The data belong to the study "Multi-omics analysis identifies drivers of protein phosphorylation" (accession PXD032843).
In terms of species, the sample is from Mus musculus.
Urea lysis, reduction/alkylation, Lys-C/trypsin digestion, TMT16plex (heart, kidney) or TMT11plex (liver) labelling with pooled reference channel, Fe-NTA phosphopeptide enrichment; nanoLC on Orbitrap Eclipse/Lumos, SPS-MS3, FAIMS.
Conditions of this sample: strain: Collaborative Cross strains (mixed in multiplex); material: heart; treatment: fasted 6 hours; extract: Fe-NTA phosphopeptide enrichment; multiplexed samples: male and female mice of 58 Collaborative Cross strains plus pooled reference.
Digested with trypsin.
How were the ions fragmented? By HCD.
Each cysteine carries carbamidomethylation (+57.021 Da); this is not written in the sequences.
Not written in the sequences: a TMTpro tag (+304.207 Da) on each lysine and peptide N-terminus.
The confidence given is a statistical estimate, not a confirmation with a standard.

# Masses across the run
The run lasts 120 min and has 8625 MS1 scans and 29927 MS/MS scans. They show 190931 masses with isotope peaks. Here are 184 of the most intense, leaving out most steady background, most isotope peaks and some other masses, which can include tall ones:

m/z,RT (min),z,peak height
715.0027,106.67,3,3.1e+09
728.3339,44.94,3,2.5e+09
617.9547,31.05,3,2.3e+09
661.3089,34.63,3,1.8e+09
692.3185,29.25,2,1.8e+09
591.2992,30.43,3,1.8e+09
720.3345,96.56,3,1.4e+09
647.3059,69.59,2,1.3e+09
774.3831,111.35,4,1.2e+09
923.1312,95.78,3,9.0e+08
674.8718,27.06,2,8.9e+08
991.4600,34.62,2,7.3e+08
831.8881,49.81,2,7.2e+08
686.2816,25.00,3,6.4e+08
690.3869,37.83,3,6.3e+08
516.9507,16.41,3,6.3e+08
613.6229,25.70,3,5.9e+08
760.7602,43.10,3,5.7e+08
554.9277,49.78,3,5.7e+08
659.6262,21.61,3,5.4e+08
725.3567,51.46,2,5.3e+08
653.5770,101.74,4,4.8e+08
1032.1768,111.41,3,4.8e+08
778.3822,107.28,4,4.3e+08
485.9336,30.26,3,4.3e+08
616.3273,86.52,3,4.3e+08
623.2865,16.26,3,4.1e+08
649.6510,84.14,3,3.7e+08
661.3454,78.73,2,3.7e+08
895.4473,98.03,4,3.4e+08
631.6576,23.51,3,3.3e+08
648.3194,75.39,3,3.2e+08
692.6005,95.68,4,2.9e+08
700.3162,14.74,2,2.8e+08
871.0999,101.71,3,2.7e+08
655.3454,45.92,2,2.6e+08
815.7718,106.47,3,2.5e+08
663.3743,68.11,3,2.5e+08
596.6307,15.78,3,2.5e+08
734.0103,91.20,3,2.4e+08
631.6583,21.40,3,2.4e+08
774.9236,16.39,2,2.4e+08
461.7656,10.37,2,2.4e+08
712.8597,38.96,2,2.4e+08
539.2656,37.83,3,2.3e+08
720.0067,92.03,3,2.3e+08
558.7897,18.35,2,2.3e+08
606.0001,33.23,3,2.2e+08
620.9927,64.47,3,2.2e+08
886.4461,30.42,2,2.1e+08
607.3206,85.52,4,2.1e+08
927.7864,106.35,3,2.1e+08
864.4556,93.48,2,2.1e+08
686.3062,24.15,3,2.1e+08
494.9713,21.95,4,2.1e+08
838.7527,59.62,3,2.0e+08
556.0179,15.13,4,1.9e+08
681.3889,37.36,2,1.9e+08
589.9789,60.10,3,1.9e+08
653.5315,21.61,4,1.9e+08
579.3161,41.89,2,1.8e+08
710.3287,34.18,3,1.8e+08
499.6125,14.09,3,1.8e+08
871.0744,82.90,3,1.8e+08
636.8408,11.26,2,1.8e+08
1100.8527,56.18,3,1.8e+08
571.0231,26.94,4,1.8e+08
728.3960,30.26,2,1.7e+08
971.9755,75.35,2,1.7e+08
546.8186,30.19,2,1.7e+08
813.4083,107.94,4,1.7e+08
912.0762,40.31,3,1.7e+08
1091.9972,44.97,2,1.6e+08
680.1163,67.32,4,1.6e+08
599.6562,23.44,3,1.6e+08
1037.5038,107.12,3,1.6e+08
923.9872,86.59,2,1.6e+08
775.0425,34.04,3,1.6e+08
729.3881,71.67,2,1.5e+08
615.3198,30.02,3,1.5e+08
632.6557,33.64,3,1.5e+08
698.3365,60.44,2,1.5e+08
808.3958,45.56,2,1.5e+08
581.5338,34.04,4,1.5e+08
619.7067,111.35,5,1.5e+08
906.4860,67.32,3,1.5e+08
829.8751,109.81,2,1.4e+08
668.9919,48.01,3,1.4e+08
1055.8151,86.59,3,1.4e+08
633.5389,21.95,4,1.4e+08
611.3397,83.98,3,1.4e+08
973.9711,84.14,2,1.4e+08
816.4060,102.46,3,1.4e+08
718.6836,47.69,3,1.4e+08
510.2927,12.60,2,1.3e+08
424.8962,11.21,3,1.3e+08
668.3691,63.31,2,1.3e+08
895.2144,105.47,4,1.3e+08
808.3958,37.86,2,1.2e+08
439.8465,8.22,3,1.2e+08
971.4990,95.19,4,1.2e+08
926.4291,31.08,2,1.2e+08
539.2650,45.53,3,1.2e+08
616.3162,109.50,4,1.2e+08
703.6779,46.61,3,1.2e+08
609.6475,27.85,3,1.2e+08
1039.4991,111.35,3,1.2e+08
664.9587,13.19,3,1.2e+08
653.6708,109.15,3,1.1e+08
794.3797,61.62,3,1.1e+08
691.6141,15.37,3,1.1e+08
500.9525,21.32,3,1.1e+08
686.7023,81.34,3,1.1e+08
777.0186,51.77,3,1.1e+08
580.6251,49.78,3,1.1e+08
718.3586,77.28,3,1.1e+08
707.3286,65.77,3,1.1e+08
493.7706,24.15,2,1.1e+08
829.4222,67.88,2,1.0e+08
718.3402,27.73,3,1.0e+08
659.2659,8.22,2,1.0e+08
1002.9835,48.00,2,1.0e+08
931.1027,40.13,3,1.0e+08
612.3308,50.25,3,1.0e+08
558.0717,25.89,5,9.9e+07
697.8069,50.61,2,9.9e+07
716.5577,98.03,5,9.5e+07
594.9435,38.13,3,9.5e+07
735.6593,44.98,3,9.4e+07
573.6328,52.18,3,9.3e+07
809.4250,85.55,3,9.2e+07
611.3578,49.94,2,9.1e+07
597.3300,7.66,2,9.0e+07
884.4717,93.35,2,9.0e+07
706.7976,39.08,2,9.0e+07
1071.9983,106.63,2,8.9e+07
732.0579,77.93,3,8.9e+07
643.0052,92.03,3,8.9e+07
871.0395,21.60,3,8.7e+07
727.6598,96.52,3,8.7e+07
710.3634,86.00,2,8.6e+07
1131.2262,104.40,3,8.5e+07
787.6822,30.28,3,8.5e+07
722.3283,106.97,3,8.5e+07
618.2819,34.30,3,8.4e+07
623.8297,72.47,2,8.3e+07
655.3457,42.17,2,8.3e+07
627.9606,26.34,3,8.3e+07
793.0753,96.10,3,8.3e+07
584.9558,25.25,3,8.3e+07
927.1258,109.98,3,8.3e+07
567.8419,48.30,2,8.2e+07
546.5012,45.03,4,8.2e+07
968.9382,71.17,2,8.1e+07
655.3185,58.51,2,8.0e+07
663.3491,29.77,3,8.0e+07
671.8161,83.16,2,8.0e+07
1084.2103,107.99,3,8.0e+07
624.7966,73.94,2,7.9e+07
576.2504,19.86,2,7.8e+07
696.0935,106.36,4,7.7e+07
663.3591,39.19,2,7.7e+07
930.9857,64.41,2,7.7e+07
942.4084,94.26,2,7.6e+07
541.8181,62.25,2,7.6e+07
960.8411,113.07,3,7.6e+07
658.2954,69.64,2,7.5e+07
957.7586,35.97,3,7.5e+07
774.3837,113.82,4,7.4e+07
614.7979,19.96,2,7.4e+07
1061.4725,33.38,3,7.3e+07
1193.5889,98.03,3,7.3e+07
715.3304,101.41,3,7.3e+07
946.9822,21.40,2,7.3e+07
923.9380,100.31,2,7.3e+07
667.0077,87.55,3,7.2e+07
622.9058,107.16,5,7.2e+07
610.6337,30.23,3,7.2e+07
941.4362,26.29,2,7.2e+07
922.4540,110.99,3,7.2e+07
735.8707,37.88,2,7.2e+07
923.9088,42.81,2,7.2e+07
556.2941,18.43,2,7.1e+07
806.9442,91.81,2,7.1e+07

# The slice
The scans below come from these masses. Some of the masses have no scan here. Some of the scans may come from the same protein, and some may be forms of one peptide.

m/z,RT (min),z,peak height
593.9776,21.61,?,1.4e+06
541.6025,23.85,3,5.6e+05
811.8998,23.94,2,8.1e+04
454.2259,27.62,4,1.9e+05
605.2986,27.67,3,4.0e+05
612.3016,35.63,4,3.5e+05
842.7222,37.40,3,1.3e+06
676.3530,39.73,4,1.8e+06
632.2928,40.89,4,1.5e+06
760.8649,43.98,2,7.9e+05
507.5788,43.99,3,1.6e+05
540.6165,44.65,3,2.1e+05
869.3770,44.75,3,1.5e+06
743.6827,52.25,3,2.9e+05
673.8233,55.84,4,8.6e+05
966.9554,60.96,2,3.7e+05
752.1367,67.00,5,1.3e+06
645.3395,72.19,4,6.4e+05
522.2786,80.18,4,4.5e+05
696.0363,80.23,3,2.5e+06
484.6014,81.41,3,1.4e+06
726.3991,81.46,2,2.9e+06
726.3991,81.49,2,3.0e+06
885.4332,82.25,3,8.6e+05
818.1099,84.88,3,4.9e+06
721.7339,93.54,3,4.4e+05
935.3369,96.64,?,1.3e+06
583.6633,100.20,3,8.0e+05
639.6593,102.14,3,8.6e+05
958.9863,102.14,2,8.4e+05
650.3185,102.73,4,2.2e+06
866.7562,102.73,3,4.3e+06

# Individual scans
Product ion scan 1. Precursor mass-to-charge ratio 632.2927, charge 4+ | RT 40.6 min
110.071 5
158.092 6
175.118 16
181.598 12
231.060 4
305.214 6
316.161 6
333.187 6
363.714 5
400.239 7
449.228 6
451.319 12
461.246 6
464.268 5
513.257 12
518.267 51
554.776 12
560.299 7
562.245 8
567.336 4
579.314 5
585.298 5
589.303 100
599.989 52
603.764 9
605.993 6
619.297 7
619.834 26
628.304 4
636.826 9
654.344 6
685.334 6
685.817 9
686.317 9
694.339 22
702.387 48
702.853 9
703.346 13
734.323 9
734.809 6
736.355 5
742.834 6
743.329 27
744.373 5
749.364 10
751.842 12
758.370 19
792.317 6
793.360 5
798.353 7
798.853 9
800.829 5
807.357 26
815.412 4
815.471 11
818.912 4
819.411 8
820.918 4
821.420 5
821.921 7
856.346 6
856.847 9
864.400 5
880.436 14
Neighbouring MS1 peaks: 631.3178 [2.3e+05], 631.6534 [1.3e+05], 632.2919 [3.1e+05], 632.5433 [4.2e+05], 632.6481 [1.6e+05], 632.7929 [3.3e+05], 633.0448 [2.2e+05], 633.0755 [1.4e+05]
Ions assigned: y1 +R = 175.118; y3 +SA = 333.187; y4 +Q = 461.246; y5 +G = 518.267; y6 +A = 589.303; y7 +I = 702.387; y8 +L = 815.471; b6 2+ = 562.245; b9 2+ +TED = 734.809; b10 2+ +D = 792.317; b11 2+ +Q = 856.346; y1-NH3 = 158.092; y3-NH3 = 316.161; b5-H3PO4 2+ = 449.228; b6-H3PO4 2+ = 513.257; b7-H2O 2+ = 603.764; b8-H3PO4 2+ = 628.304; b9-H3PO4 2+ = 685.817; b10-H3PO4 2+ = 743.329; b11-H3PO4 2+ = 807.357; internal-DD = 231.060; whole tag = 305.214; b9-H3PO4 2+ iso1 = 686.317; b11 2+ iso1 = 856.847
Match: SRT[+79.9663]S[+79.9663]VQTEDDQLIAGQSAR [tentative, 50%] or S[+79.9663]RTS[+79.9663]VQTEDDQLIAGQSAR [speculative, 35%] or S[+79.9663]RT[+79.9663]SVQTEDDQLIAGQSAR [speculative, 15%]

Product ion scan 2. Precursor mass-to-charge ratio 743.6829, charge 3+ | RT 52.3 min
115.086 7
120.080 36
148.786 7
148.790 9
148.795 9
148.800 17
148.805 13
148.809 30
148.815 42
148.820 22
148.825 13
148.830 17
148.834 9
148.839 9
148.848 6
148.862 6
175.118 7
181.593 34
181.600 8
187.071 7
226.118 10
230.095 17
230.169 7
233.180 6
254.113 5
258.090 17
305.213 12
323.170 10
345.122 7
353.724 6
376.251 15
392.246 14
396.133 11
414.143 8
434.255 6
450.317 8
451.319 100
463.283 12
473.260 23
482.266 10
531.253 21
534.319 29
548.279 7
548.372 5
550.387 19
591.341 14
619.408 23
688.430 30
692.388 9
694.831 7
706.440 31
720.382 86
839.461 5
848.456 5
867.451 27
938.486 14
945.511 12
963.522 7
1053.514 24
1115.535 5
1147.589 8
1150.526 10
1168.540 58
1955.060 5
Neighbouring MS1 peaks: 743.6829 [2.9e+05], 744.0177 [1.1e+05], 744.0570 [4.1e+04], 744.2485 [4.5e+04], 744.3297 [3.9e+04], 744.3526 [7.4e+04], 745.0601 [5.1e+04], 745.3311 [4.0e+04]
Ions assigned: y1 +K = 451.319; y2 +V = 550.387; y6 2+ = 531.253; b1 +S = 392.246; b2 +A = 463.283; b3 +A = 534.319; b4 +G = 591.341; b5 +E = 720.382; b6 +F = 867.451; b7 +A = 938.486; b8 +D = 1053.514; b9 +D = 1168.540; y3-H3PO4 = 619.408; y4-H3PO4 = 706.440; y4-H3PO4 2+ = 353.724; y6-H3PO4 = 963.522; y6-H3PO4 2+ = 482.266; b9-H2O = 1150.526; a5 = 692.388; a6 = 839.461; internal-GE = 187.071; internal-PC-CO = 230.095; internal-PC = 258.090; internal-PCS = 345.122; F immonium = 120.080; whole tag = 305.213
Match: SAAGEFADDPCSS[+79.9663]VK [good, 95%] or SAAGEFADDPCS[+79.9663]SVK [speculative, 5%]

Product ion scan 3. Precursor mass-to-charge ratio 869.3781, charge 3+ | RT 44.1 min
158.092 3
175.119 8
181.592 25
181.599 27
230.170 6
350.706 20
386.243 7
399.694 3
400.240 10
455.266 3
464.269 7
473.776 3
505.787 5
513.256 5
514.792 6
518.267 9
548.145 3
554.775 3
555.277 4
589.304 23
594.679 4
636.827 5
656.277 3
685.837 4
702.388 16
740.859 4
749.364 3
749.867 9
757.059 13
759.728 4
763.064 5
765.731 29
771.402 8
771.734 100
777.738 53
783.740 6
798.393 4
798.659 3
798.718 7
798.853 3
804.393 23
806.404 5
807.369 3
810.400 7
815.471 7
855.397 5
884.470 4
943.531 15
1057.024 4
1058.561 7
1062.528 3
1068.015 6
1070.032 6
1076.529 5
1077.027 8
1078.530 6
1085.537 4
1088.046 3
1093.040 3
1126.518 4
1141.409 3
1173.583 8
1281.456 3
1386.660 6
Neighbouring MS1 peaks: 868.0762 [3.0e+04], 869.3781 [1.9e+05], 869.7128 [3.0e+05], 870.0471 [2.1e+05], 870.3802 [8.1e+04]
Ions assigned: y1 +R = 175.119; y5 = 518.267; y6 +A = 589.304; y7 +I = 702.388; y8 +L = 815.471; y9 +Q = 943.531; y10 +D = 1058.561; y11 +D = 1173.583; y1-NH3 = 158.092; b4-H3PO4 2+ = 399.694; b6-H3PO4 2+ = 513.256
Match: S[+79.9663]RTS[+79.9663]VQT[+79.9663]EDDQLIAGQSAR [tentative, 55%] or SRT[+79.9663]S[+79.9663]VQT[+79.9663]EDDQLIAGQSAR [speculative, 25%] or S[+79.9663]RT[+79.9663]SVQT[+79.9663]EDDQLIAGQSAR [speculative, 15%]

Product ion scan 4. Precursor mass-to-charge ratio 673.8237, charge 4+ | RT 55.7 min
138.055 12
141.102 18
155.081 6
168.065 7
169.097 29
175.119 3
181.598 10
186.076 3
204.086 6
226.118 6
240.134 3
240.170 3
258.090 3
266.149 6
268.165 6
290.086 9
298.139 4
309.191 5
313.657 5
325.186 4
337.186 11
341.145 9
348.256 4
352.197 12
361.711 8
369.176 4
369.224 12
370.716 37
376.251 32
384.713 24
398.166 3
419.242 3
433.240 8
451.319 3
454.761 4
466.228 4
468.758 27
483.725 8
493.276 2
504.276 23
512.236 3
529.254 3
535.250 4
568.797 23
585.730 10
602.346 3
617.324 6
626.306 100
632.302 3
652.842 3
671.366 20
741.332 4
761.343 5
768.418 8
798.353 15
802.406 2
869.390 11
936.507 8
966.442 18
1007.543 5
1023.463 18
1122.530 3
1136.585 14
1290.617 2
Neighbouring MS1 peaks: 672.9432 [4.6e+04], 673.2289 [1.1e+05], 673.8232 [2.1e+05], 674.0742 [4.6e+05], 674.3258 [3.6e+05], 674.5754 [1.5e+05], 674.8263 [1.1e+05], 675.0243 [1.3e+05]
Ions assigned: y1 +R = 175.119; y3 +PP = 369.224; y4 +C = 529.254; y5 +P = 626.306; y5 2+ = 313.657; y6 +D = 741.332; y7 +G = 798.353; y8 +A = 869.390; y9 +P = 966.442; y9 2+ = 483.725; y10 +G = 1023.463; y10 2+ = 512.236; y11 +V = 1122.530; y13 +PA = 1290.617; b1 +A = 376.251; b3 +PE = 602.346; y3-NH3 = 352.197; b4-H3PO4 = 671.366; b5-H3PO4 = 768.418; b7-H3PO4 = 936.507; b8-H3PO4 = 1007.543; b9-H3PO4 = 1136.585; a1 = 348.256; internal-PA-CO = 141.102; internal-GP = 155.081; internal-PA = 169.097; internal-GPA = 226.118; internal-PAA = 240.134; internal-PC = 258.090; internal-PPA = 266.149; internal-PAV = 268.165; internal-AEP = 298.139; internal-PAVG = 325.186; internal-PPAA = 337.186; internal-PAGD = 341.145; internal-PAAE = 369.176; internal-PPAAE = 466.228; internal-PAPAVG = 493.276
Match: APES[+79.9663]PPAAEPAPAVGPAGDPCPPR [firm, 99%]

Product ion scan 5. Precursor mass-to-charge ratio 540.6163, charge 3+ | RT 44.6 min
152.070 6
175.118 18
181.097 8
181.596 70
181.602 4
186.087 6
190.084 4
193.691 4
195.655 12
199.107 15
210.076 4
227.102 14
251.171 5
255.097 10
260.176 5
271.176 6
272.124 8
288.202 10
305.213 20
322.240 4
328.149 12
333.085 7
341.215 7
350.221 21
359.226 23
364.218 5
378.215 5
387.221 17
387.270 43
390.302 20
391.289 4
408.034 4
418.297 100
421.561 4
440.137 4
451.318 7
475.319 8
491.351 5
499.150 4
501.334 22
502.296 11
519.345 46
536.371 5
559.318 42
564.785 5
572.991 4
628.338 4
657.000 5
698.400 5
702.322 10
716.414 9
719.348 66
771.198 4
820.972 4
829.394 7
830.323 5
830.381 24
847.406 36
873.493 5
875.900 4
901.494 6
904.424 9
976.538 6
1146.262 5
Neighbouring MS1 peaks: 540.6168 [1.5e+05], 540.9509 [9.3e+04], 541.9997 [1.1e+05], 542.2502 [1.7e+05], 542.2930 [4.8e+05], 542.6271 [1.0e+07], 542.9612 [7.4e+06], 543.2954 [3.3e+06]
Ions assigned: none made
Match: none found

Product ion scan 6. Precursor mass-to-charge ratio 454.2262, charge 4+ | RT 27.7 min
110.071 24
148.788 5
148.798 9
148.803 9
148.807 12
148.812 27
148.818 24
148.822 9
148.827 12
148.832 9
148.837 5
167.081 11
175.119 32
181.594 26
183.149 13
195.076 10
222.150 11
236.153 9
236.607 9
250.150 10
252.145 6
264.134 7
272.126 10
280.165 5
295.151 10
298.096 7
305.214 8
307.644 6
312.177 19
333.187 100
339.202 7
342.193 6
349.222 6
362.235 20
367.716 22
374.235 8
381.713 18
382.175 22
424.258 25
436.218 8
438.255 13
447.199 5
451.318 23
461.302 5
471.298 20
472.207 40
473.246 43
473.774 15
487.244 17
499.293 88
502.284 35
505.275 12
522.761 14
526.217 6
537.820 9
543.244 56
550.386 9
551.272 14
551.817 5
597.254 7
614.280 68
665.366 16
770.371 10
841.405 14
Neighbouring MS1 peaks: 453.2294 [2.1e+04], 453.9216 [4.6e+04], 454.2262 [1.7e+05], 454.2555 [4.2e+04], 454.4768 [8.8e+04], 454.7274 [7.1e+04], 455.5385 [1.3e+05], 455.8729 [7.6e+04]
Ions assigned: y1 +R = 175.119; y2 +H = 312.177; y3 +C = 472.207; y3 2+ = 236.607; y4 +A = 543.244; y4 2+ = 272.126; y5 +A = 614.280; y5 2+ = 307.644; y7 +GV = 770.371; y8 +A = 841.405; b1 +G = 362.235; b2 +H = 499.293; b2 2+ = 250.150; b4 2+ +PS[+79.9663] = 382.175; b6 2+ +PL = 487.244; b7 2+ +A = 522.761; b8 2+ +G = 551.272; y2-NH3 = 295.151; y4-NH3 = 526.217; y5-NH3 = 597.254; b4-H3PO4 = 665.366; b4-H3PO4 2+ = 333.187; b5-H3PO4 2+ = 381.713; b6-H3PO4 2+ = 438.255; b7-H3PO4 2+ = 473.774; b8-H3PO4 2+ = 502.284; b9-H3PO4 2+ = 551.817; a2 = 471.298; internal-CH = 298.096; internal-PLAG = 339.202; H immonium = 110.071; whole tag = 305.214
Match: GHPS[+79.9663]PLAGVAACHR [firm, 99%]

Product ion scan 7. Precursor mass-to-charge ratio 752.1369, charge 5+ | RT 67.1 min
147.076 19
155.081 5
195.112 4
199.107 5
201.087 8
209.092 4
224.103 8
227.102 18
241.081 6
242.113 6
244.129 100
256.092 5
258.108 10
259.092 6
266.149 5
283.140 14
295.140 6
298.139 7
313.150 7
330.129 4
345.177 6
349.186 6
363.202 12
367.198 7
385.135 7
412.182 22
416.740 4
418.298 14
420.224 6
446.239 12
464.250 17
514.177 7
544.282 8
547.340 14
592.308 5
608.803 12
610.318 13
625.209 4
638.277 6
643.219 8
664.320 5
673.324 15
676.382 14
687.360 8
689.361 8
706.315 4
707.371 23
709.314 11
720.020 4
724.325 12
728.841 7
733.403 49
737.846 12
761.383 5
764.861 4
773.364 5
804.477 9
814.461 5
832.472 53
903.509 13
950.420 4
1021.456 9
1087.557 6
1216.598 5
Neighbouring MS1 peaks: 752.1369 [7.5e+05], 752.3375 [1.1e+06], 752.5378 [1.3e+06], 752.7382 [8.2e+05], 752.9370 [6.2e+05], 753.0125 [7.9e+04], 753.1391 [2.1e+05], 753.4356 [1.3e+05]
Ions assigned: y1 +Q = 147.076; y2 +P = 244.129; y3 +T = 345.177; y6 +PPA = 610.318; y7 +P = 707.371; b1 +L = 418.298; b2 +E = 547.340; b3 +E = 676.382; b4 +G = 733.403; b5 +V = 832.472; b6 +A = 903.509; y2-NH3 = 227.102; y6-H2O = 592.308; y7-H2O = 689.361; y8-NH3 = 761.383; b5-H2O = 814.461; b8-H3PO4 = 1087.557; b9-H3PO4 = 1216.598; a5 = 804.477; internal-PG = 155.081; internal-PP = 195.112; internal-TP = 199.107; internal-EA = 201.087; internal-PGS-H2O = 224.103; internal-EE-H2O = 241.081; internal-PGS = 242.113; internal-QE = 258.108; internal-EE = 259.092; internal-APP = 266.149; internal-PGQ = 283.140; internal-AEP = 298.139; internal-PGSA = 313.150; internal-EEA = 330.129; internal-APPP = 363.202; internal-PPAT = 367.198; internal-PGQE = 412.182; internal-PPPAT = 464.250; internal-PGQEPE = 638.277
Match: LEEGVAS[+79.9663]DEEEAEGAEPGSAPGQEPEAPPPATPQ [good, 90%]

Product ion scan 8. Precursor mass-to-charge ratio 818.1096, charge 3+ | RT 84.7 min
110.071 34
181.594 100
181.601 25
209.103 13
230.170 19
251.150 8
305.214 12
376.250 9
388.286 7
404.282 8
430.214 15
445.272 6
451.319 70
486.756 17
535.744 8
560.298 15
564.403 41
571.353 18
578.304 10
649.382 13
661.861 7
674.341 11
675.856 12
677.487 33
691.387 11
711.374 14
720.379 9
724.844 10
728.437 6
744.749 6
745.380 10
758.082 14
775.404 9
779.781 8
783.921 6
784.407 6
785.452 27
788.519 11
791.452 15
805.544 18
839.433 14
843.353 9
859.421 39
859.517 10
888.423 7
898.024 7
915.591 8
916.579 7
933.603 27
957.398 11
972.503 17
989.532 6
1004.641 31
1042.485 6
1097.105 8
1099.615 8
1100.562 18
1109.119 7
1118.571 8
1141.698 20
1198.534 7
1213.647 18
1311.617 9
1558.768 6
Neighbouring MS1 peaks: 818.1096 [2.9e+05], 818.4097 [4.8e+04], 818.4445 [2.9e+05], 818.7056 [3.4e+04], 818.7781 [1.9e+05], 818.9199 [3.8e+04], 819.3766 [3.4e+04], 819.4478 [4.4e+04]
Ions assigned: y1 +K = 451.319; y2 +L = 564.403; y3 +L = 677.487; y4 +Q = 805.544; y5 +Q = 933.603; y6 +A = 1004.641; y7 +H = 1141.698; y7 2+ = 571.353; y14 2+ = 898.024; b1 +A = 376.250; b6 = 843.353; b7 +N = 957.398; b9 +IQ = 1198.534; b10 +L = 1311.617; b11 2+ +H = 724.844; b14 2+ +AQQ = 888.423; y4-NH3 = 788.519; y5-NH3 = 916.579; b2-H3PO4 = 445.272; b3-H3PO4 = 560.298; b5-H3PO4 = 674.341; b6-H3PO4 = 745.380; b7-H3PO4 = 859.421; b8-H3PO4 = 972.503; b9-H3PO4 = 1100.562; b10-H3PO4 = 1213.647; b11-H3PO4 2+ = 675.856; b12-H3PO4 2+ = 711.374; b13-H3PO4 2+ = 775.404; b14-H3PO4 2+ = 839.433; precursor-H3PO4 3+ = 785.452; internal-HA = 209.103; internal-LH = 251.150; H immonium = 110.071; whole tag = 305.214
Match: AS[+79.9663]DGGANIQLHAQQLLK [firm, 99%]

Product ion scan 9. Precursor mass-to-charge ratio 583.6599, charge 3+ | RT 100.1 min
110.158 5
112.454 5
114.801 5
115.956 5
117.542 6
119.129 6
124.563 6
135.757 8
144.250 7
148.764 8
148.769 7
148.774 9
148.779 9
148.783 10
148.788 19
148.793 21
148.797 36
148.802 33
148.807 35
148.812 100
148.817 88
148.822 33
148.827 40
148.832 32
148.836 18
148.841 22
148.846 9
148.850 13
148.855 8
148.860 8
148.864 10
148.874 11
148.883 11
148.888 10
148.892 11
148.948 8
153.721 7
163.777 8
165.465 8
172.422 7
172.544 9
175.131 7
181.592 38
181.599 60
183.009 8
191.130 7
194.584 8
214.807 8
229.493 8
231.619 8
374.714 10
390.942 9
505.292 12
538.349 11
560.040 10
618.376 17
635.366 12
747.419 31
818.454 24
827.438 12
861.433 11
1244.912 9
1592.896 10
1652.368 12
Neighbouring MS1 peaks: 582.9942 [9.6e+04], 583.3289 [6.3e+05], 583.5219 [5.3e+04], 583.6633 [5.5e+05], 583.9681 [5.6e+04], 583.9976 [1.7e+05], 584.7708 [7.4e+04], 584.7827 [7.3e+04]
Ions assigned: y2 +SK = 538.349; b2 +AE = 505.292; b3 +L = 618.376; b4 +E = 747.419; b5 +A = 818.454
Match: AELEALLS[+79.9663]SK [good, 85%]

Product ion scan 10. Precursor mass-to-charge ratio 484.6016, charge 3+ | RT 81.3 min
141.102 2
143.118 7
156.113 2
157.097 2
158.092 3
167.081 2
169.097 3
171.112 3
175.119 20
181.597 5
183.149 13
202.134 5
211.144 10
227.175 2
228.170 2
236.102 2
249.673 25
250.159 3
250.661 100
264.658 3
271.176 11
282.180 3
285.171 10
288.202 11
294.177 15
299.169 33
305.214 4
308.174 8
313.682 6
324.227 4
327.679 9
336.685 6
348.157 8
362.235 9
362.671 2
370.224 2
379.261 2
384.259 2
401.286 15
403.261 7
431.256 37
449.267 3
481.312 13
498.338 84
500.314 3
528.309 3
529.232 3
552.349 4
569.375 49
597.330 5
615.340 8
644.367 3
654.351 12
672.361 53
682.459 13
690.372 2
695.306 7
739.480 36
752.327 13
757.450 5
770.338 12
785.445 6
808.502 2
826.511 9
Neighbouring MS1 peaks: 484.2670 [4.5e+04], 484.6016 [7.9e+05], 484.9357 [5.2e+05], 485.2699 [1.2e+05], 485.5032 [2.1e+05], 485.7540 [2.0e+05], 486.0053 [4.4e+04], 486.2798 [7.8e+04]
Ions assigned: y1 +R = 175.119; y2 +L = 288.202; y3 +I = 401.286; y4 +P = 498.338; y4 2+ = 249.673; y5 +A = 569.375; y6 +L = 682.459; y7 +G = 739.480; y8 +S = 826.511; b1 +G = 362.235; b2 +S[+79.9663] = 529.232; b5 +PSG = 770.338; y1-NH3 = 158.092; y2-NH3 = 271.176; y3-NH3 = 384.259; y4-NH3 = 481.312; y5-NH3 = 552.349; y8-H2O = 808.502; b2-H3PO4 = 431.256; b3-H3PO4 = 528.309; b4-H3PO4 = 615.340; b4-H2O = 695.306; b5-H3PO4 = 672.361; b5-H2O = 752.327; b6-H3PO4 = 785.445; internal-AP-CO = 141.102; internal-GL-CO = 143.118; internal-AP = 169.097; internal-GL = 171.112; internal-PI-CO = 183.149; internal-PI = 211.144; internal-IL = 227.175; internal-LAP = 282.180; internal-PIL = 324.227; whole tag = 305.214
Match: GS[+79.9663]PSGLAPILR [firm, 99%]

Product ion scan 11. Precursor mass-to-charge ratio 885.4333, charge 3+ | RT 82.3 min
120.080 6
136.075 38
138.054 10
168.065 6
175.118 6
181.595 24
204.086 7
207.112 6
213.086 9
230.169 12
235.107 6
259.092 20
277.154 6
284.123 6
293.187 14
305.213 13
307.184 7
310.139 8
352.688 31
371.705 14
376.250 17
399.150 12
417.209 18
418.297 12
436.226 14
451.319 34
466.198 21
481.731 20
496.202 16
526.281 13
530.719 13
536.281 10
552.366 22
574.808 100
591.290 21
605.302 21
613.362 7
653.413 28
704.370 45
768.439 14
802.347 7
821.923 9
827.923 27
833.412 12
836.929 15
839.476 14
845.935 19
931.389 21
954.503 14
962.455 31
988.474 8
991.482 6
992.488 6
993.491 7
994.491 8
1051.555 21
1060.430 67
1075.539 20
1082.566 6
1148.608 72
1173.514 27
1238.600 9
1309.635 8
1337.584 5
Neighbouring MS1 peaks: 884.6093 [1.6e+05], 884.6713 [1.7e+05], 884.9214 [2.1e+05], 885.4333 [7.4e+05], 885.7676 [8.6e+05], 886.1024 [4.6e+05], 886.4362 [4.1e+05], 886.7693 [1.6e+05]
Ions assigned: y1 +K = 451.319; y2 +T = 552.366; y3 +T = 653.413; y4 +D = 768.439; y5 +A = 839.476; y6 +D = 954.503; y7 +P = 1051.555; y7 2+ = 526.281; y8 +P = 1148.608; y8 2+ = 574.808; b1 +A = 376.250; b2 +C = 536.281; b4 +S[+79.9663]V = 802.347; b5 +E = 931.389; b6 +E = 1060.430; b7 +L = 1173.514; b3-H3PO4 = 605.302; b4-H3PO4 = 704.370; b5-H3PO4 = 833.412; b6-H3PO4 = 962.455; b7-H3PO4 = 1075.539; b8-H3PO4 = 1238.600; b9-H3PO4 = 1309.635; internal-YA-CO = 207.112; internal-PD = 213.086; internal-YA = 235.107; internal-EE = 259.092; internal-LY = 277.154; internal-PDA = 284.123; internal-PPD = 310.139; internal-PDAD = 399.150; internal-PPDAD = 496.202; Y immonium = 136.075; whole tag = 305.213
Match: ACS[+79.9663]VEELYAVPPDADTTK [firm, 99%]

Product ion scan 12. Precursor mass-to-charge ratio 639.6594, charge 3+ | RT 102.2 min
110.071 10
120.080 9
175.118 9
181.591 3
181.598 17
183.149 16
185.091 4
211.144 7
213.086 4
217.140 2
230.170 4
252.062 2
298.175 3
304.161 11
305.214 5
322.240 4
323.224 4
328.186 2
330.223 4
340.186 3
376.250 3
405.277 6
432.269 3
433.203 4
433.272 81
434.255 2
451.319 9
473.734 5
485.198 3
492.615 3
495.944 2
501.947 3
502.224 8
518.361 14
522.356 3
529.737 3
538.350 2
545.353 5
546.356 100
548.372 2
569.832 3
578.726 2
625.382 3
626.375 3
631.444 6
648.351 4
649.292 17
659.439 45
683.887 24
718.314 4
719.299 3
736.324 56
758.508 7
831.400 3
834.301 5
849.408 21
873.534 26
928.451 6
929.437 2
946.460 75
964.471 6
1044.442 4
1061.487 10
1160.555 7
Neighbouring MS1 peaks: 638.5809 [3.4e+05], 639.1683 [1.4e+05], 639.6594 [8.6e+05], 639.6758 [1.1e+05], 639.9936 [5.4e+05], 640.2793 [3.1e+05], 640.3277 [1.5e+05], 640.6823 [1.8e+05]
Ions assigned: y1 +R = 175.118; y2 +E = 304.161; y3 +E = 433.203; y6 +SFS[+79.9663] = 834.301; y8 +PL = 1044.442; b1 +Q = 433.272; b2 +I = 546.356; b3 +I = 659.439; b4 +V = 758.508; b5 +D = 873.534; y4-H3PO4 = 502.224; y5-H3PO4 = 649.292; y6-H3PO4 = 736.324; y7-H3PO4 = 849.408; y8-H3PO4 = 946.460; y8-H3PO4 2+ = 473.734; y9-H3PO4 = 1061.487; y10-H3PO4 = 1160.555; a1 = 405.277; a2 = 518.361; a3 = 631.444; internal-PL-CO = 183.149; internal-DP-CO = 185.091; internal-PL = 211.144; internal-DP = 213.086; internal-PLS = 298.175; internal-IVD = 328.186; F immonium = 120.080; whole tag = 305.214
Match: QIIVDPLSFS[+79.9663]EER [firm, 99%]

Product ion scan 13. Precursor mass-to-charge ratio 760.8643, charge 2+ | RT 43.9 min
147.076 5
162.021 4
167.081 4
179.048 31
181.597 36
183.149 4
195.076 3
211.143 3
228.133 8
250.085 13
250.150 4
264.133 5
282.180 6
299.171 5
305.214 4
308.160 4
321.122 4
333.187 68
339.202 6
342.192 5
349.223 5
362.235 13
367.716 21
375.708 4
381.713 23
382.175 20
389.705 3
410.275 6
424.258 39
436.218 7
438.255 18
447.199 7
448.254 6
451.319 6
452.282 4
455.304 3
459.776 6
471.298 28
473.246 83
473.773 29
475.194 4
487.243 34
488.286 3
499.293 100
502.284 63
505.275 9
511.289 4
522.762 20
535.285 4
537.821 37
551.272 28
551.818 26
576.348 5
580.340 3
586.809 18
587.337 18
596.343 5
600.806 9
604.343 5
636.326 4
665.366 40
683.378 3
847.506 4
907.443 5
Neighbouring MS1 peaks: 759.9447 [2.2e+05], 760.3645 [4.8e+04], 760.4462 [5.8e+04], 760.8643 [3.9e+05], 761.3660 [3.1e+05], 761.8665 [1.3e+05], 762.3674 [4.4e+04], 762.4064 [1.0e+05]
Relative to scan 6, the neutral mass is about 293.16 Da lighter. Shared peaks include that scan's b1, b2, b6 2+, b7 2+ and b8 2+. Shifted by that mass: scan 6's y3 to 179.048 (y1 here), y4 to 250.085 (y2 here), y5 to 321.122 (y3 here).
Ions assigned: y1 +C = 179.048; y2 +A = 250.085; y3 +A = 321.122; b1 +G = 362.235; b2 +H = 499.293; b3 +P = 596.343; b6 2+ +S[+79.9663]PL = 487.243; b7 2+ +A = 522.762; b8 2+ +G = 551.272; b9 2+ +V = 600.806; b10 2+ +A = 636.326; b4-H3PO4 = 665.366; b6-H3PO4 2+ = 438.255; b7-H3PO4 2+ = 473.773; b8-H3PO4 2+ = 502.284; b9-H3PO4 2+ = 551.818; b10-H3PO4 2+ = 587.337; a2 = 471.298; internal-PL-CO = 183.149; internal-PL = 211.143; internal-AGV = 228.133; internal-PLA = 282.180; internal-AGVA = 299.171; internal-PLAG = 339.202; internal-PS[+79.9663]PL = 475.194; whole tag = 305.214
Match: GHPS[+79.9663]PLAGVAAC [firm, 99%]

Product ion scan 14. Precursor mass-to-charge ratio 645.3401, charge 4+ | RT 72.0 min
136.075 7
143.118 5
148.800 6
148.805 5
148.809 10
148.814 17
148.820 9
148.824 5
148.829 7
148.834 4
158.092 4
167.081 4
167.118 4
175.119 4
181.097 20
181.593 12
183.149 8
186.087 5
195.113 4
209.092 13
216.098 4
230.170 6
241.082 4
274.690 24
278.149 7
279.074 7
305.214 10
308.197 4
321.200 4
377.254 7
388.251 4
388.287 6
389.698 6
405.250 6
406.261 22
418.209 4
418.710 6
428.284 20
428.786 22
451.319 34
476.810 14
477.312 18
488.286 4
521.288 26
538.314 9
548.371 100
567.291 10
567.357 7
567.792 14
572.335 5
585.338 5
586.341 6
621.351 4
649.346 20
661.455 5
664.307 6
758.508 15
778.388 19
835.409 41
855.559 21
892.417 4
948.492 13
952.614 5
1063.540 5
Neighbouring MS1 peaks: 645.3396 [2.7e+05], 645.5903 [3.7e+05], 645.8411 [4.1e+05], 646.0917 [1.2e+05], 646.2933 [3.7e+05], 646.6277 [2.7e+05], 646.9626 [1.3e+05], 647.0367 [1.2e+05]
Ions assigned: y1 +K = 451.319; y2 +P = 548.371; y2 2+ = 274.690; y3 +L = 661.455; y4 +P = 758.508; y5 +P = 855.559; y5 2+ = 428.284; y6 +P = 952.614; y6 2+ = 476.810; b1 +T = 406.261; b2 +D = 521.288; b3 +Q = 649.346; b4 +E = 778.388; b5 +G = 835.409; b6 +L = 948.492; a3 = 621.351; internal-NA-CO = 158.092; internal-PP-CO = 167.118; internal-NA = 186.087; internal-PP = 195.113; internal-SQ = 216.098; internal-PT[+79.9663] = 279.074; internal-PPL = 308.197; internal-PPPL = 405.250; whole tag = 305.214; y5 2+ iso1 = 428.786
Match: TDQEGLNASQPT[+79.9663]PPPLPK [tentative, 55%] or TDQEGLNAS[+79.9663]QPTPPPLPK [tentative, 45%]

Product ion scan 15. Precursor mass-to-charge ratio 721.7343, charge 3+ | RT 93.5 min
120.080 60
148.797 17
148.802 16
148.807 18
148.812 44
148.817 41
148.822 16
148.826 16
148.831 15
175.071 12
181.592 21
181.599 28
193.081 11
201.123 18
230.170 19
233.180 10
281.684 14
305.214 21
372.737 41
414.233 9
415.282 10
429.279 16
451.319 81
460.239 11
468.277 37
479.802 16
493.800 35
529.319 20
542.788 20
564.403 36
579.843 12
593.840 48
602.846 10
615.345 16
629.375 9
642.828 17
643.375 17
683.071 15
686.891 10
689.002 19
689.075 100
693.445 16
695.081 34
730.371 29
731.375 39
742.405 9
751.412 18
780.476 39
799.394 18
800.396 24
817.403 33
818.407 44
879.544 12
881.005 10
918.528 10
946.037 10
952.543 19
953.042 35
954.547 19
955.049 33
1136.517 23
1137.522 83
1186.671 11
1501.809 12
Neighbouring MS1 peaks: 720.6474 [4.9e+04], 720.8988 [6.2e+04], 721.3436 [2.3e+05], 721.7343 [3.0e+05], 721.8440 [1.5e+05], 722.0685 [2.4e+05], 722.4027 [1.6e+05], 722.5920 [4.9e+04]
Ions assigned: y1 +K = 451.319; y2 +L = 564.403; y3 +E = 693.445; y4 +S = 780.476; y5 +V = 879.544; b2 2+ +TR = 281.684; b6 2+ = 542.788; b8 2+ +AE = 642.828; b11 2+ +VSE = 800.396; b4-H3PO4 2+ = 372.737; b5-H3PO4 2+ = 429.279; b6-H3PO4 2+ = 493.800; b7-H3PO4 2+ = 529.319; b8-H3PO4 = 1186.671; b8-H3PO4 2+ = 593.840; b9-H3PO4 2+ = 643.375; b10-H3PO4 2+ = 686.891; b11-H3PO4 = 1501.809; b11-H3PO4 2+ = 751.412; precursor-H3PO4 3+ = 689.075; whole tag = 305.214
Match: TRLS[+79.9663]LEAEVSELK [firm, 98%]

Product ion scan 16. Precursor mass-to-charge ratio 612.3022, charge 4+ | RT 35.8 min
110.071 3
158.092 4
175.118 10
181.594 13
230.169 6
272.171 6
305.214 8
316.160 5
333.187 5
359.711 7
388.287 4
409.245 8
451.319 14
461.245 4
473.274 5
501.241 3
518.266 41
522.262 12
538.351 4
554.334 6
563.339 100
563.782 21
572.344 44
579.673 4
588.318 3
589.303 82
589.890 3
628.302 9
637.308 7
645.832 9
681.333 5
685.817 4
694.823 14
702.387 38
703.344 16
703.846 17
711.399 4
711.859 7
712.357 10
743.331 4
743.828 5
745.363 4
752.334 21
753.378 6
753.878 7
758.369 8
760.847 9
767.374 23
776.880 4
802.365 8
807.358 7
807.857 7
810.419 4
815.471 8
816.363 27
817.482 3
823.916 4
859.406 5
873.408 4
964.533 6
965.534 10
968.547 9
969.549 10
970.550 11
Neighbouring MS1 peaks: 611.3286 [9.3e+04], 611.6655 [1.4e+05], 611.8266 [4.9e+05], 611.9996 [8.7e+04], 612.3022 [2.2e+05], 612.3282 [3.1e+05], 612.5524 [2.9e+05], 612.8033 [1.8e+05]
Ions assigned: y1 +R = 175.118; y3 +SA = 333.187; y4 +Q = 461.245; y5 +G = 518.266; y6 +A = 589.303; y7 +I = 702.387; y8 +L = 815.471; b6 2+ = 522.262; b8 2+ +TE = 637.308; b9 2+ +D = 694.823; b10 2+ +D = 752.334; b11 2+ +Q = 816.363; y1-NH3 = 158.092; y3-NH3 = 316.160; y5-NH3 = 501.241; b4-H3PO4 2+ = 359.711; b5-H3PO4 = 817.482; b5-H3PO4 2+ = 409.245; b6-H3PO4 2+ = 473.274; b7-H2O 2+ = 563.782; b8-H3PO4 2+ = 588.318; b8-H2O 2+ = 628.302; b9-H3PO4 2+ = 645.832; b9-H2O 2+ = 685.817; b10-H3PO4 2+ = 703.344; b10-H2O 2+ = 743.331; b11-H3PO4 2+ = 767.374; b11-H2O 2+ = 807.358; b11-NH3 2+ = 807.857; b12-H3PO4 2+ = 823.916; whole tag = 305.214; b10-H3PO4 2+ iso1 = 703.846; b10-H2O 2+ iso1 = 743.828
Match: SRTS[+79.9663]VQTEDDQLIAGQSAR [tentative, 45%] or S[+79.9663]RTSVQTEDDQLIAGQSAR [tentative, 40%] or SRT[+79.9663]SVQTEDDQLIAGQSAR [speculative, 15%]

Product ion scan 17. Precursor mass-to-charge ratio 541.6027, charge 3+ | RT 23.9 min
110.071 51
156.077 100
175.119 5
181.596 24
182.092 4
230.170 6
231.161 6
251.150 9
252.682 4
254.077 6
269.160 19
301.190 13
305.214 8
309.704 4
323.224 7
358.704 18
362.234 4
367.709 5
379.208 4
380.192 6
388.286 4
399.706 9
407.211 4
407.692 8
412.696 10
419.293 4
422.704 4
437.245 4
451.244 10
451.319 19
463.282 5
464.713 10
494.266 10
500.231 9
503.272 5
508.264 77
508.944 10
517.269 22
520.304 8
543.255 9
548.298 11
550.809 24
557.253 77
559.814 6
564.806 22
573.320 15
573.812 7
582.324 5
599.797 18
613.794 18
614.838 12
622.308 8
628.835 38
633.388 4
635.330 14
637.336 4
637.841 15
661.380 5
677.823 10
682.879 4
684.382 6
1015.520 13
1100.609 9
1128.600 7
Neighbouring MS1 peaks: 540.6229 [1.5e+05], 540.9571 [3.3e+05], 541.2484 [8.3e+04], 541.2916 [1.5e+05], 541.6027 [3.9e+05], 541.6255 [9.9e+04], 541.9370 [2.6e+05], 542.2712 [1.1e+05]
Ions assigned: y1 +H = 156.077; y2 +L = 269.160; b1 2+ +R = 231.161; b4 2+ +AS[+79.9663]D = 407.692; b6 2+ +GG = 464.713; b7 2+ +A = 500.231; b8 2+ +N = 557.253; b9 2+ +I = 613.794; b10 2+ +Q = 677.823; y2-H2O = 251.150; y3-H2O = 379.208; y3-NH3 = 380.192; b3-H3PO4 2+ = 301.190; b4-H3PO4 2+ = 358.704; b7-H3PO4 2+ = 451.244; b8-H3PO4 = 1015.520; b8-H3PO4 2+ = 508.264; b9-H3PO4 = 1128.600; b9-H3PO4 2+ = 564.806; b10-H3PO4 2+ = 628.835; precursor-H3PO4 3+ = 508.944; H immonium = 110.071; whole tag = 305.214
Match: RAS[+79.9663]DGGANIQLH [firm, 99%]

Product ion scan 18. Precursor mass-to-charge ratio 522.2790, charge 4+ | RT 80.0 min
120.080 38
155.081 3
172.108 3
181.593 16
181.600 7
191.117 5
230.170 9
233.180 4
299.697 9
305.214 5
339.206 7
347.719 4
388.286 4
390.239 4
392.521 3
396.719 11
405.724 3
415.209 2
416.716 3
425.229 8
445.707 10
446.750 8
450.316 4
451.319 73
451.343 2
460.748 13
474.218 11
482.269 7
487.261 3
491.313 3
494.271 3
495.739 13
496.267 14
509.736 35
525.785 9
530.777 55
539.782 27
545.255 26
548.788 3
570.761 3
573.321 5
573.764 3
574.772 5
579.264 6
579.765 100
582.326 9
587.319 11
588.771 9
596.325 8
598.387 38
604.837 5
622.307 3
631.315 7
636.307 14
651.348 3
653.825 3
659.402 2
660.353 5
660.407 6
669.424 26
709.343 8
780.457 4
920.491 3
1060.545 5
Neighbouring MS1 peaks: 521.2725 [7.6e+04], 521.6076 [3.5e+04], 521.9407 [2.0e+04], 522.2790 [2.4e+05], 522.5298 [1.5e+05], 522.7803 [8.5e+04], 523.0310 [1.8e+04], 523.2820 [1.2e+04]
Ions assigned: y1 +K = 451.319; y2 +F = 598.387; y2 2+ = 299.697; y3 +A = 669.424; b4 2+ = 445.707; b5 2+ +G = 474.218; b6 2+ +A = 509.736; b7 2+ +A = 545.255; b8 2+ +S = 588.771; b10 2+ +IQ = 709.343; y4-NH3 = 780.457; b3-H3PO4 2+ = 339.206; b4-H3PO4 2+ = 396.719; b5-H3PO4 2+ = 425.229; b6-H3PO4 = 920.491; b6-H3PO4 2+ = 460.748; b7-H3PO4 2+ = 496.267; b8-H3PO4 2+ = 539.782; b8-H2O 2+ = 579.765; b9-H3PO4 2+ = 596.325; b9-H2O 2+ = 636.307; b10-H3PO4 2+ = 660.353; F immonium = 120.080; whole tag = 305.214
Match: RFS[+79.9663]DGAASIQAFK [firm, 99%]

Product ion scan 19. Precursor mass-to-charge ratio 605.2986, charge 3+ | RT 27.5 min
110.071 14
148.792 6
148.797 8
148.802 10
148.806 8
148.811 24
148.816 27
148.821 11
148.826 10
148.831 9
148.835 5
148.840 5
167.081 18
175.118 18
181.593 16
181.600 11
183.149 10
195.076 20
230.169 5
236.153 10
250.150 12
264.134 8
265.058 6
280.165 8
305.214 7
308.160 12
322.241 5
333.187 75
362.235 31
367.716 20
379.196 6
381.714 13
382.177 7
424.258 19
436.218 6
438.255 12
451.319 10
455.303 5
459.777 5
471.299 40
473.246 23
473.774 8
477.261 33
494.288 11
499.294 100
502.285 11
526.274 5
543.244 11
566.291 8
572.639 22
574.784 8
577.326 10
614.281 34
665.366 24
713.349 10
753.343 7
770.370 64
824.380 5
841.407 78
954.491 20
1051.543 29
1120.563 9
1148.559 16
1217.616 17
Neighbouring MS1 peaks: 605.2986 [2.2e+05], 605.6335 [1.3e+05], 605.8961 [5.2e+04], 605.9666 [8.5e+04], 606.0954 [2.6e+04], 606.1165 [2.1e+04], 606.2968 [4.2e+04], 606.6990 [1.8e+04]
Same neutral mass as scan 6, at another charge and at about the same time. Shared peaks include that scan's b2, b2 2+, b4 2+, y1, y4, y5, y7 and y8.
Ions assigned: y1 +R = 175.118; y4 +ACH = 543.244; y5 +A = 614.281; y6 +V = 713.349; y7 +G = 770.370; y8 +A = 841.407; y9 +L = 954.491; y10 +P = 1051.543; y10 2+ = 526.274; b1 +G = 362.235; b2 +H = 499.294; b2 2+ = 250.150; b4 2+ +PS[+79.9663] = 382.177; y7-NH3 = 753.343; y8-NH3 = 824.380; y11-H3PO4 = 1120.563; y12-H3PO4 = 1217.616; b4-H3PO4 = 665.366; b4-H3PO4 2+ = 333.187; b5-H3PO4 2+ = 381.714; b6-H3PO4 2+ = 438.255; b7-H3PO4 2+ = 473.774; b8-H3PO4 2+ = 502.285; a2 = 471.299; precursor-H3PO4 3+ = 572.639; internal-PS[+79.9663] = 265.058; H immonium = 110.071; whole tag = 305.214
Match: GHPS[+79.9663]PLAGVAACHR [firm, 99%]

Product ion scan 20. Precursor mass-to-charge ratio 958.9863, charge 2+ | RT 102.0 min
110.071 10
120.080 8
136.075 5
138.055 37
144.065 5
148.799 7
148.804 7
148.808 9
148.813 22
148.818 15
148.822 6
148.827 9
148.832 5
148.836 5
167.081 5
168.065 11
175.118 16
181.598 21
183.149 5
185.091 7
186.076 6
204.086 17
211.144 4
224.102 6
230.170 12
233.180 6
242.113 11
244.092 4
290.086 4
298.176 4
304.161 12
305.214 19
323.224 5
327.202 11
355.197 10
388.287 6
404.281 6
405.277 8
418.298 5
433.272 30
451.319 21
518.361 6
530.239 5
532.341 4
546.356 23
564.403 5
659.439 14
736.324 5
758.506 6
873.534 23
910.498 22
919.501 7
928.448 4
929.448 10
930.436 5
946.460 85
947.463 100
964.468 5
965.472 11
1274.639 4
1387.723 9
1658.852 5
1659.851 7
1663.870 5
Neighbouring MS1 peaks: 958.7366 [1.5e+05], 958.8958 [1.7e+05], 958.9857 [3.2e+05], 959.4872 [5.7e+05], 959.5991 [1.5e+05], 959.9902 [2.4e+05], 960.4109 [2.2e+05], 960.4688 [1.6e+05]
Same neutral mass as scan 12, at another charge and at about the same time. A modification may sit on another residue here, which would move the fragments between the two sites. Shared peaks include that scan's b1, b2, b3, b4, b5, y1 and y2.
Ions assigned: y1 +R = 175.118; y2 +E = 304.161; b1 +Q = 433.272; b2 +I = 546.356; b3 +I = 659.439; b4 +V = 758.506; b5 +D = 873.534; y6-H3PO4 = 736.324; y8-H3PO4 = 946.460; a1 = 405.277; a2 = 518.361; F immonium = 120.080; whole tag = 305.214; y8-H3PO4 iso1 = 947.463
Match: QIIVDPLS[+79.9663]FSEER [tentative, 55%] or QIIVDPLSFS[+79.9663]EER [tentative, 45%]

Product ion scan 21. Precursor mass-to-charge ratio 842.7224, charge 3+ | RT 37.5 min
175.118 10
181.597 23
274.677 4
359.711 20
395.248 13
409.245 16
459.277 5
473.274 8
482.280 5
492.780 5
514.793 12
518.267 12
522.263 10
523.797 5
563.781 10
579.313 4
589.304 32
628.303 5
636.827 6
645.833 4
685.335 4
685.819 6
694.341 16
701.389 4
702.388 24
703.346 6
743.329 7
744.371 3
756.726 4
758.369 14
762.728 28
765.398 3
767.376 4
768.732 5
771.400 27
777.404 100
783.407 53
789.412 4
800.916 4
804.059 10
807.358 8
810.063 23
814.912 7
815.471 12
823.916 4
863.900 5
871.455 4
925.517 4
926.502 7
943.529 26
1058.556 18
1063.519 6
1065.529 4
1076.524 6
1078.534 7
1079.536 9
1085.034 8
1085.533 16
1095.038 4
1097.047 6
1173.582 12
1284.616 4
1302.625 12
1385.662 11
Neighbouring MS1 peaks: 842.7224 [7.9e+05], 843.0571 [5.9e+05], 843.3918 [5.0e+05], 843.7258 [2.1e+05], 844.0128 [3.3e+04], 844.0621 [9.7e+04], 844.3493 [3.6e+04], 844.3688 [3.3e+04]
Ions assigned: y1 +R = 175.118; y5 = 518.267; y6 +A = 589.304; y7 +I = 702.388; y8 +L = 815.471; y9 +Q = 943.529; y10 +D = 1058.556; y11 +D = 1173.582; y12 +E = 1302.625; b2 2+ +SR = 274.677; b6 2+ = 522.263; y9-H2O = 925.517; y9-NH3 = 926.502; y12-H2O = 1284.616; y13-H3PO4 = 1385.662; b4-H3PO4 2+ = 359.711; b5-H3PO4 2+ = 409.245; b6-H3PO4 2+ = 473.274; b7-H3PO4 2+ = 563.781; b8-H3PO4 2+ = 628.303; b9-H3PO4 2+ = 685.819; b10-H3PO4 2+ = 743.329; b11-H3PO4 2+ = 807.358; b12-H3PO4 2+ = 863.900; precursor-H3PO4 3+ = 810.063
Match: SRTS[+79.9663]VQT[+79.9663]EDDQLIAGQSAR [fair, 80%] or SRT[+79.9663]SVQT[+79.9663]EDDQLIAGQSAR [speculative, 15%]

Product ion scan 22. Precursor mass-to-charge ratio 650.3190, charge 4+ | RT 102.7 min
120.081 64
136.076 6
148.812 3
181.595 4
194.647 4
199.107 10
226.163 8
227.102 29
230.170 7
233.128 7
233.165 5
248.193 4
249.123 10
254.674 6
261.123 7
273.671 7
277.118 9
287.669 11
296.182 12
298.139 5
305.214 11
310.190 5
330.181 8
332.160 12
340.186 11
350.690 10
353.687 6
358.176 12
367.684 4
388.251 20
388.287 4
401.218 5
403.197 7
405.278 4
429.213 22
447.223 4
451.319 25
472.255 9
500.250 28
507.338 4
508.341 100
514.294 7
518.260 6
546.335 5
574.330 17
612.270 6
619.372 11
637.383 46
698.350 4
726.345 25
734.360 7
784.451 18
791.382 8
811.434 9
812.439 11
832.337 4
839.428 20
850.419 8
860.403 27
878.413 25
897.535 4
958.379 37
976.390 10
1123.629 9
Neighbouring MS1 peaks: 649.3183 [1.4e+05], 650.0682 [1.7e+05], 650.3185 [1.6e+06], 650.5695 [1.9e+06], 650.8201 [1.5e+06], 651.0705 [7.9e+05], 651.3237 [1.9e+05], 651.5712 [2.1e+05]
Ions assigned: y1 +K = 451.319; y1 2+ = 226.163; y2 +G = 508.341; y2 2+ = 254.674; y3 +E = 637.383; y4 +F = 784.451; y5 +L = 897.535; y7 +PE = 1123.629; b3 +T[+79.9663]WC = 832.337; b5 +GS = 976.390; y3-H2O = 619.372; y3-H2O 2+ = 310.190; b2-H3PO4 = 574.330; b3-H3PO4 = 734.360; b4-H3PO4 = 791.382; b5-H3PO4 = 878.413; b5-H2O = 958.379; internal-PE-CO = 199.107; internal-PE = 227.102; internal-PY-CO = 233.128; internal-FE-CO = 249.123; internal-PY = 261.123; internal-FE = 277.118; internal-APE = 298.139; internal-PYA = 332.160; internal-PEL = 340.186; internal-PPY = 358.176; internal-PYAA = 403.197; internal-PPYA = 429.213; internal-LFEG = 447.223; internal-PPYAA = 500.250; F immonium = 120.081; Y immonium = 136.076; whole tag = 305.214
Match: T[+79.9663]WCGSPPYAAPELFEGK [firm, 99%]

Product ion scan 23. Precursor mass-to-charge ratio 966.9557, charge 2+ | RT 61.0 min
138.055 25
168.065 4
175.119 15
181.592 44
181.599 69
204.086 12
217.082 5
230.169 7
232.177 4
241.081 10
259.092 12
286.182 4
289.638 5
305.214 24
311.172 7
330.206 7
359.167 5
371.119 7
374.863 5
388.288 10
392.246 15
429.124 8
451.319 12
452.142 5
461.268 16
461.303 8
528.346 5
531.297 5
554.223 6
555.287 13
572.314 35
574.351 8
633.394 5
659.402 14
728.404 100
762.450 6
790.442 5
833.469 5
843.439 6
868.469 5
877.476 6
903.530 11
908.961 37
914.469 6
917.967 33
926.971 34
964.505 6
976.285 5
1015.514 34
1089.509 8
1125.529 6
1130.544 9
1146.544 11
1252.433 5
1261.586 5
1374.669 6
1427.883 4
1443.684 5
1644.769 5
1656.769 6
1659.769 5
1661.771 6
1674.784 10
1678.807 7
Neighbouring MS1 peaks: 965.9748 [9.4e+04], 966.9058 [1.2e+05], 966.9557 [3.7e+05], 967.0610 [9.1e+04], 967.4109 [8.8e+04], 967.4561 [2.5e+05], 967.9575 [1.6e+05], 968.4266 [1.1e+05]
Ions assigned: y1 +R = 175.119; y5 = 572.314; y7 +GV = 728.404; y8 +D = 843.439; y9 +A = 914.469; y10 +T = 1015.514; y11 +D = 1130.544; y12 +M = 1261.586; y13 +L = 1374.669; b1 +S = 392.246; y3-NH3 = 359.167; y5-NH3 = 555.287; y14-H3PO4 = 1443.684; b2-H3PO4 = 461.268; b3-H3PO4 = 574.351; precursor-H3PO4 2+ = 917.967; internal-PVN = 311.172; whole tag = 305.214
Match: SS[+79.9663]LMDTADGVPVNSR [firm, 99%]

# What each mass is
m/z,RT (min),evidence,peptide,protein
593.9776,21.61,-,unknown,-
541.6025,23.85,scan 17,RAS[+79.9663]DGGANIQLH,Sik3
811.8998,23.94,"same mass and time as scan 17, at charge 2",RAS[+79.9663]DGGANIQLH,Sik3
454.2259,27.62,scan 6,GHPS[+79.9663]PLAGVAACHR,Slc4a3
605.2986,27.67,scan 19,GHPS[+79.9663]PLAGVAACHR,Slc4a3
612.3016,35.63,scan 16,SRTS[+79.9663]VQTEDDQLIAGQSAR (site uncertain),Ctnna1 (or a close relative)
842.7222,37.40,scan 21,SRTS[+79.9663]VQT[+79.9663]EDDQLIAGQSAR (site uncertain),Ctnna1 (or a close relative)
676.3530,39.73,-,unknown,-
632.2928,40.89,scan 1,SRT[+79.9663]S[+79.9663]VQTEDDQLIAGQSAR (site uncertain),Ctnna1 (or a close relative)
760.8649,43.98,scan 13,GHPS[+79.9663]PLAGVAAC,Slc4a3
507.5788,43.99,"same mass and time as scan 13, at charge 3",GHPS[+79.9663]PLAGVAAC,Slc4a3
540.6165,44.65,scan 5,unknown,-
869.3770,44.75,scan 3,S[+79.9663]RTS[+79.9663]VQT[+79.9663]EDDQLIAGQSAR (site uncertain),Ctnna1 (or a close relative)
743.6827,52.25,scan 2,SAAGEFADDPCSS[+79.9663]VK (site uncertain),Ctnna1
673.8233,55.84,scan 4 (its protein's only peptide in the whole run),APES[+79.9663]PPAAEPAPAVGPAGDPCPPR,Polr2m (rests on one peptide)
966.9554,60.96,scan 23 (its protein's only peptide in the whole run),SS[+79.9663]LMDTADGVPVNSR,Dip2b (rests on one peptide)
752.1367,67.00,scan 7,LEEGVAS[+79.9663]DEEEAEGAEPGSAPGQEPEAPPPATPQ,Myh14
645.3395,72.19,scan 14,TDQEGLNASQPT[+79.9663]PPPLPK (site uncertain),Peak1
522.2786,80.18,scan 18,RFS[+79.9663]DGAASIQAFK,Sik3
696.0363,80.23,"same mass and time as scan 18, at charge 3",RFS[+79.9663]DGAASIQAFK,Sik3
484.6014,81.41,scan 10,GS[+79.9663]PSGLAPILR,Slc4a3
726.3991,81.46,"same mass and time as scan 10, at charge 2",GS[+79.9663]PSGLAPILR,Slc4a3
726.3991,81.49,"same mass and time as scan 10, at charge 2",GS[+79.9663]PSGLAPILR,Slc4a3
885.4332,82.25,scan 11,ACS[+79.9663]VEELYAVPPDADTTK,Peak1
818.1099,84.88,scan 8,AS[+79.9663]DGGANIQLHAQQLLK,Sik3
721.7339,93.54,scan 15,TRLS[+79.9663]LEAEVSELK,Myh14
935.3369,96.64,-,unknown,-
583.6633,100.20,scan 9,AELEALLS[+79.9663]SK,Myh14
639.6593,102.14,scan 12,QIIVDPLSFS[+79.9663]EER,Ctnna1
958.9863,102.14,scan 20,QIIVDPLS[+79.9663]FSEER (site uncertain),Ctnna1
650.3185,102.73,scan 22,T[+79.9663]WCGSPPYAAPELFEGK,Sik3
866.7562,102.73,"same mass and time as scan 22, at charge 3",T[+79.9663]WCGSPPYAAPELFEGK,Sik3

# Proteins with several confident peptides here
- Scans 1, 2, 3, 12, 16, 20 and 21: 3 peptides of Catenin alpha-1 (Ctnna1, P26231). These scans cover residues 106-120, 288-300 and 652-670 of its 906 residues. 1 of the peptides could also come from a close relative.
- Scans 6, 10, 13 and 19: 3 peptides of Anion exchange protein (Slc4a3, Q9ERP4). These scans cover residues 62-75 and 98-108 of its 1030 residues.
- Scans 7, 9 and 15: 3 peptides of Myosin-14 (Myh14, Q6URW6). These scans cover residues 1246-1258, 1532-1541 and 1967-2000 of its 2000 residues.
- Scans 8, 17, 18 and 22: 4 peptides of Serine/threonine-protein kinase SIK3 (Sik3, Q6P4S6). These scans cover residues 221-237, 549-566 and 672-684 of its 1369 residues.
- Scans 11 and 14: 2 peptides of Inactive tyrosine-protein kinase PEAK1 (Peak1, Q69Z38). These scans cover residues 789-806 and 1130-1147 of its 1735 residues.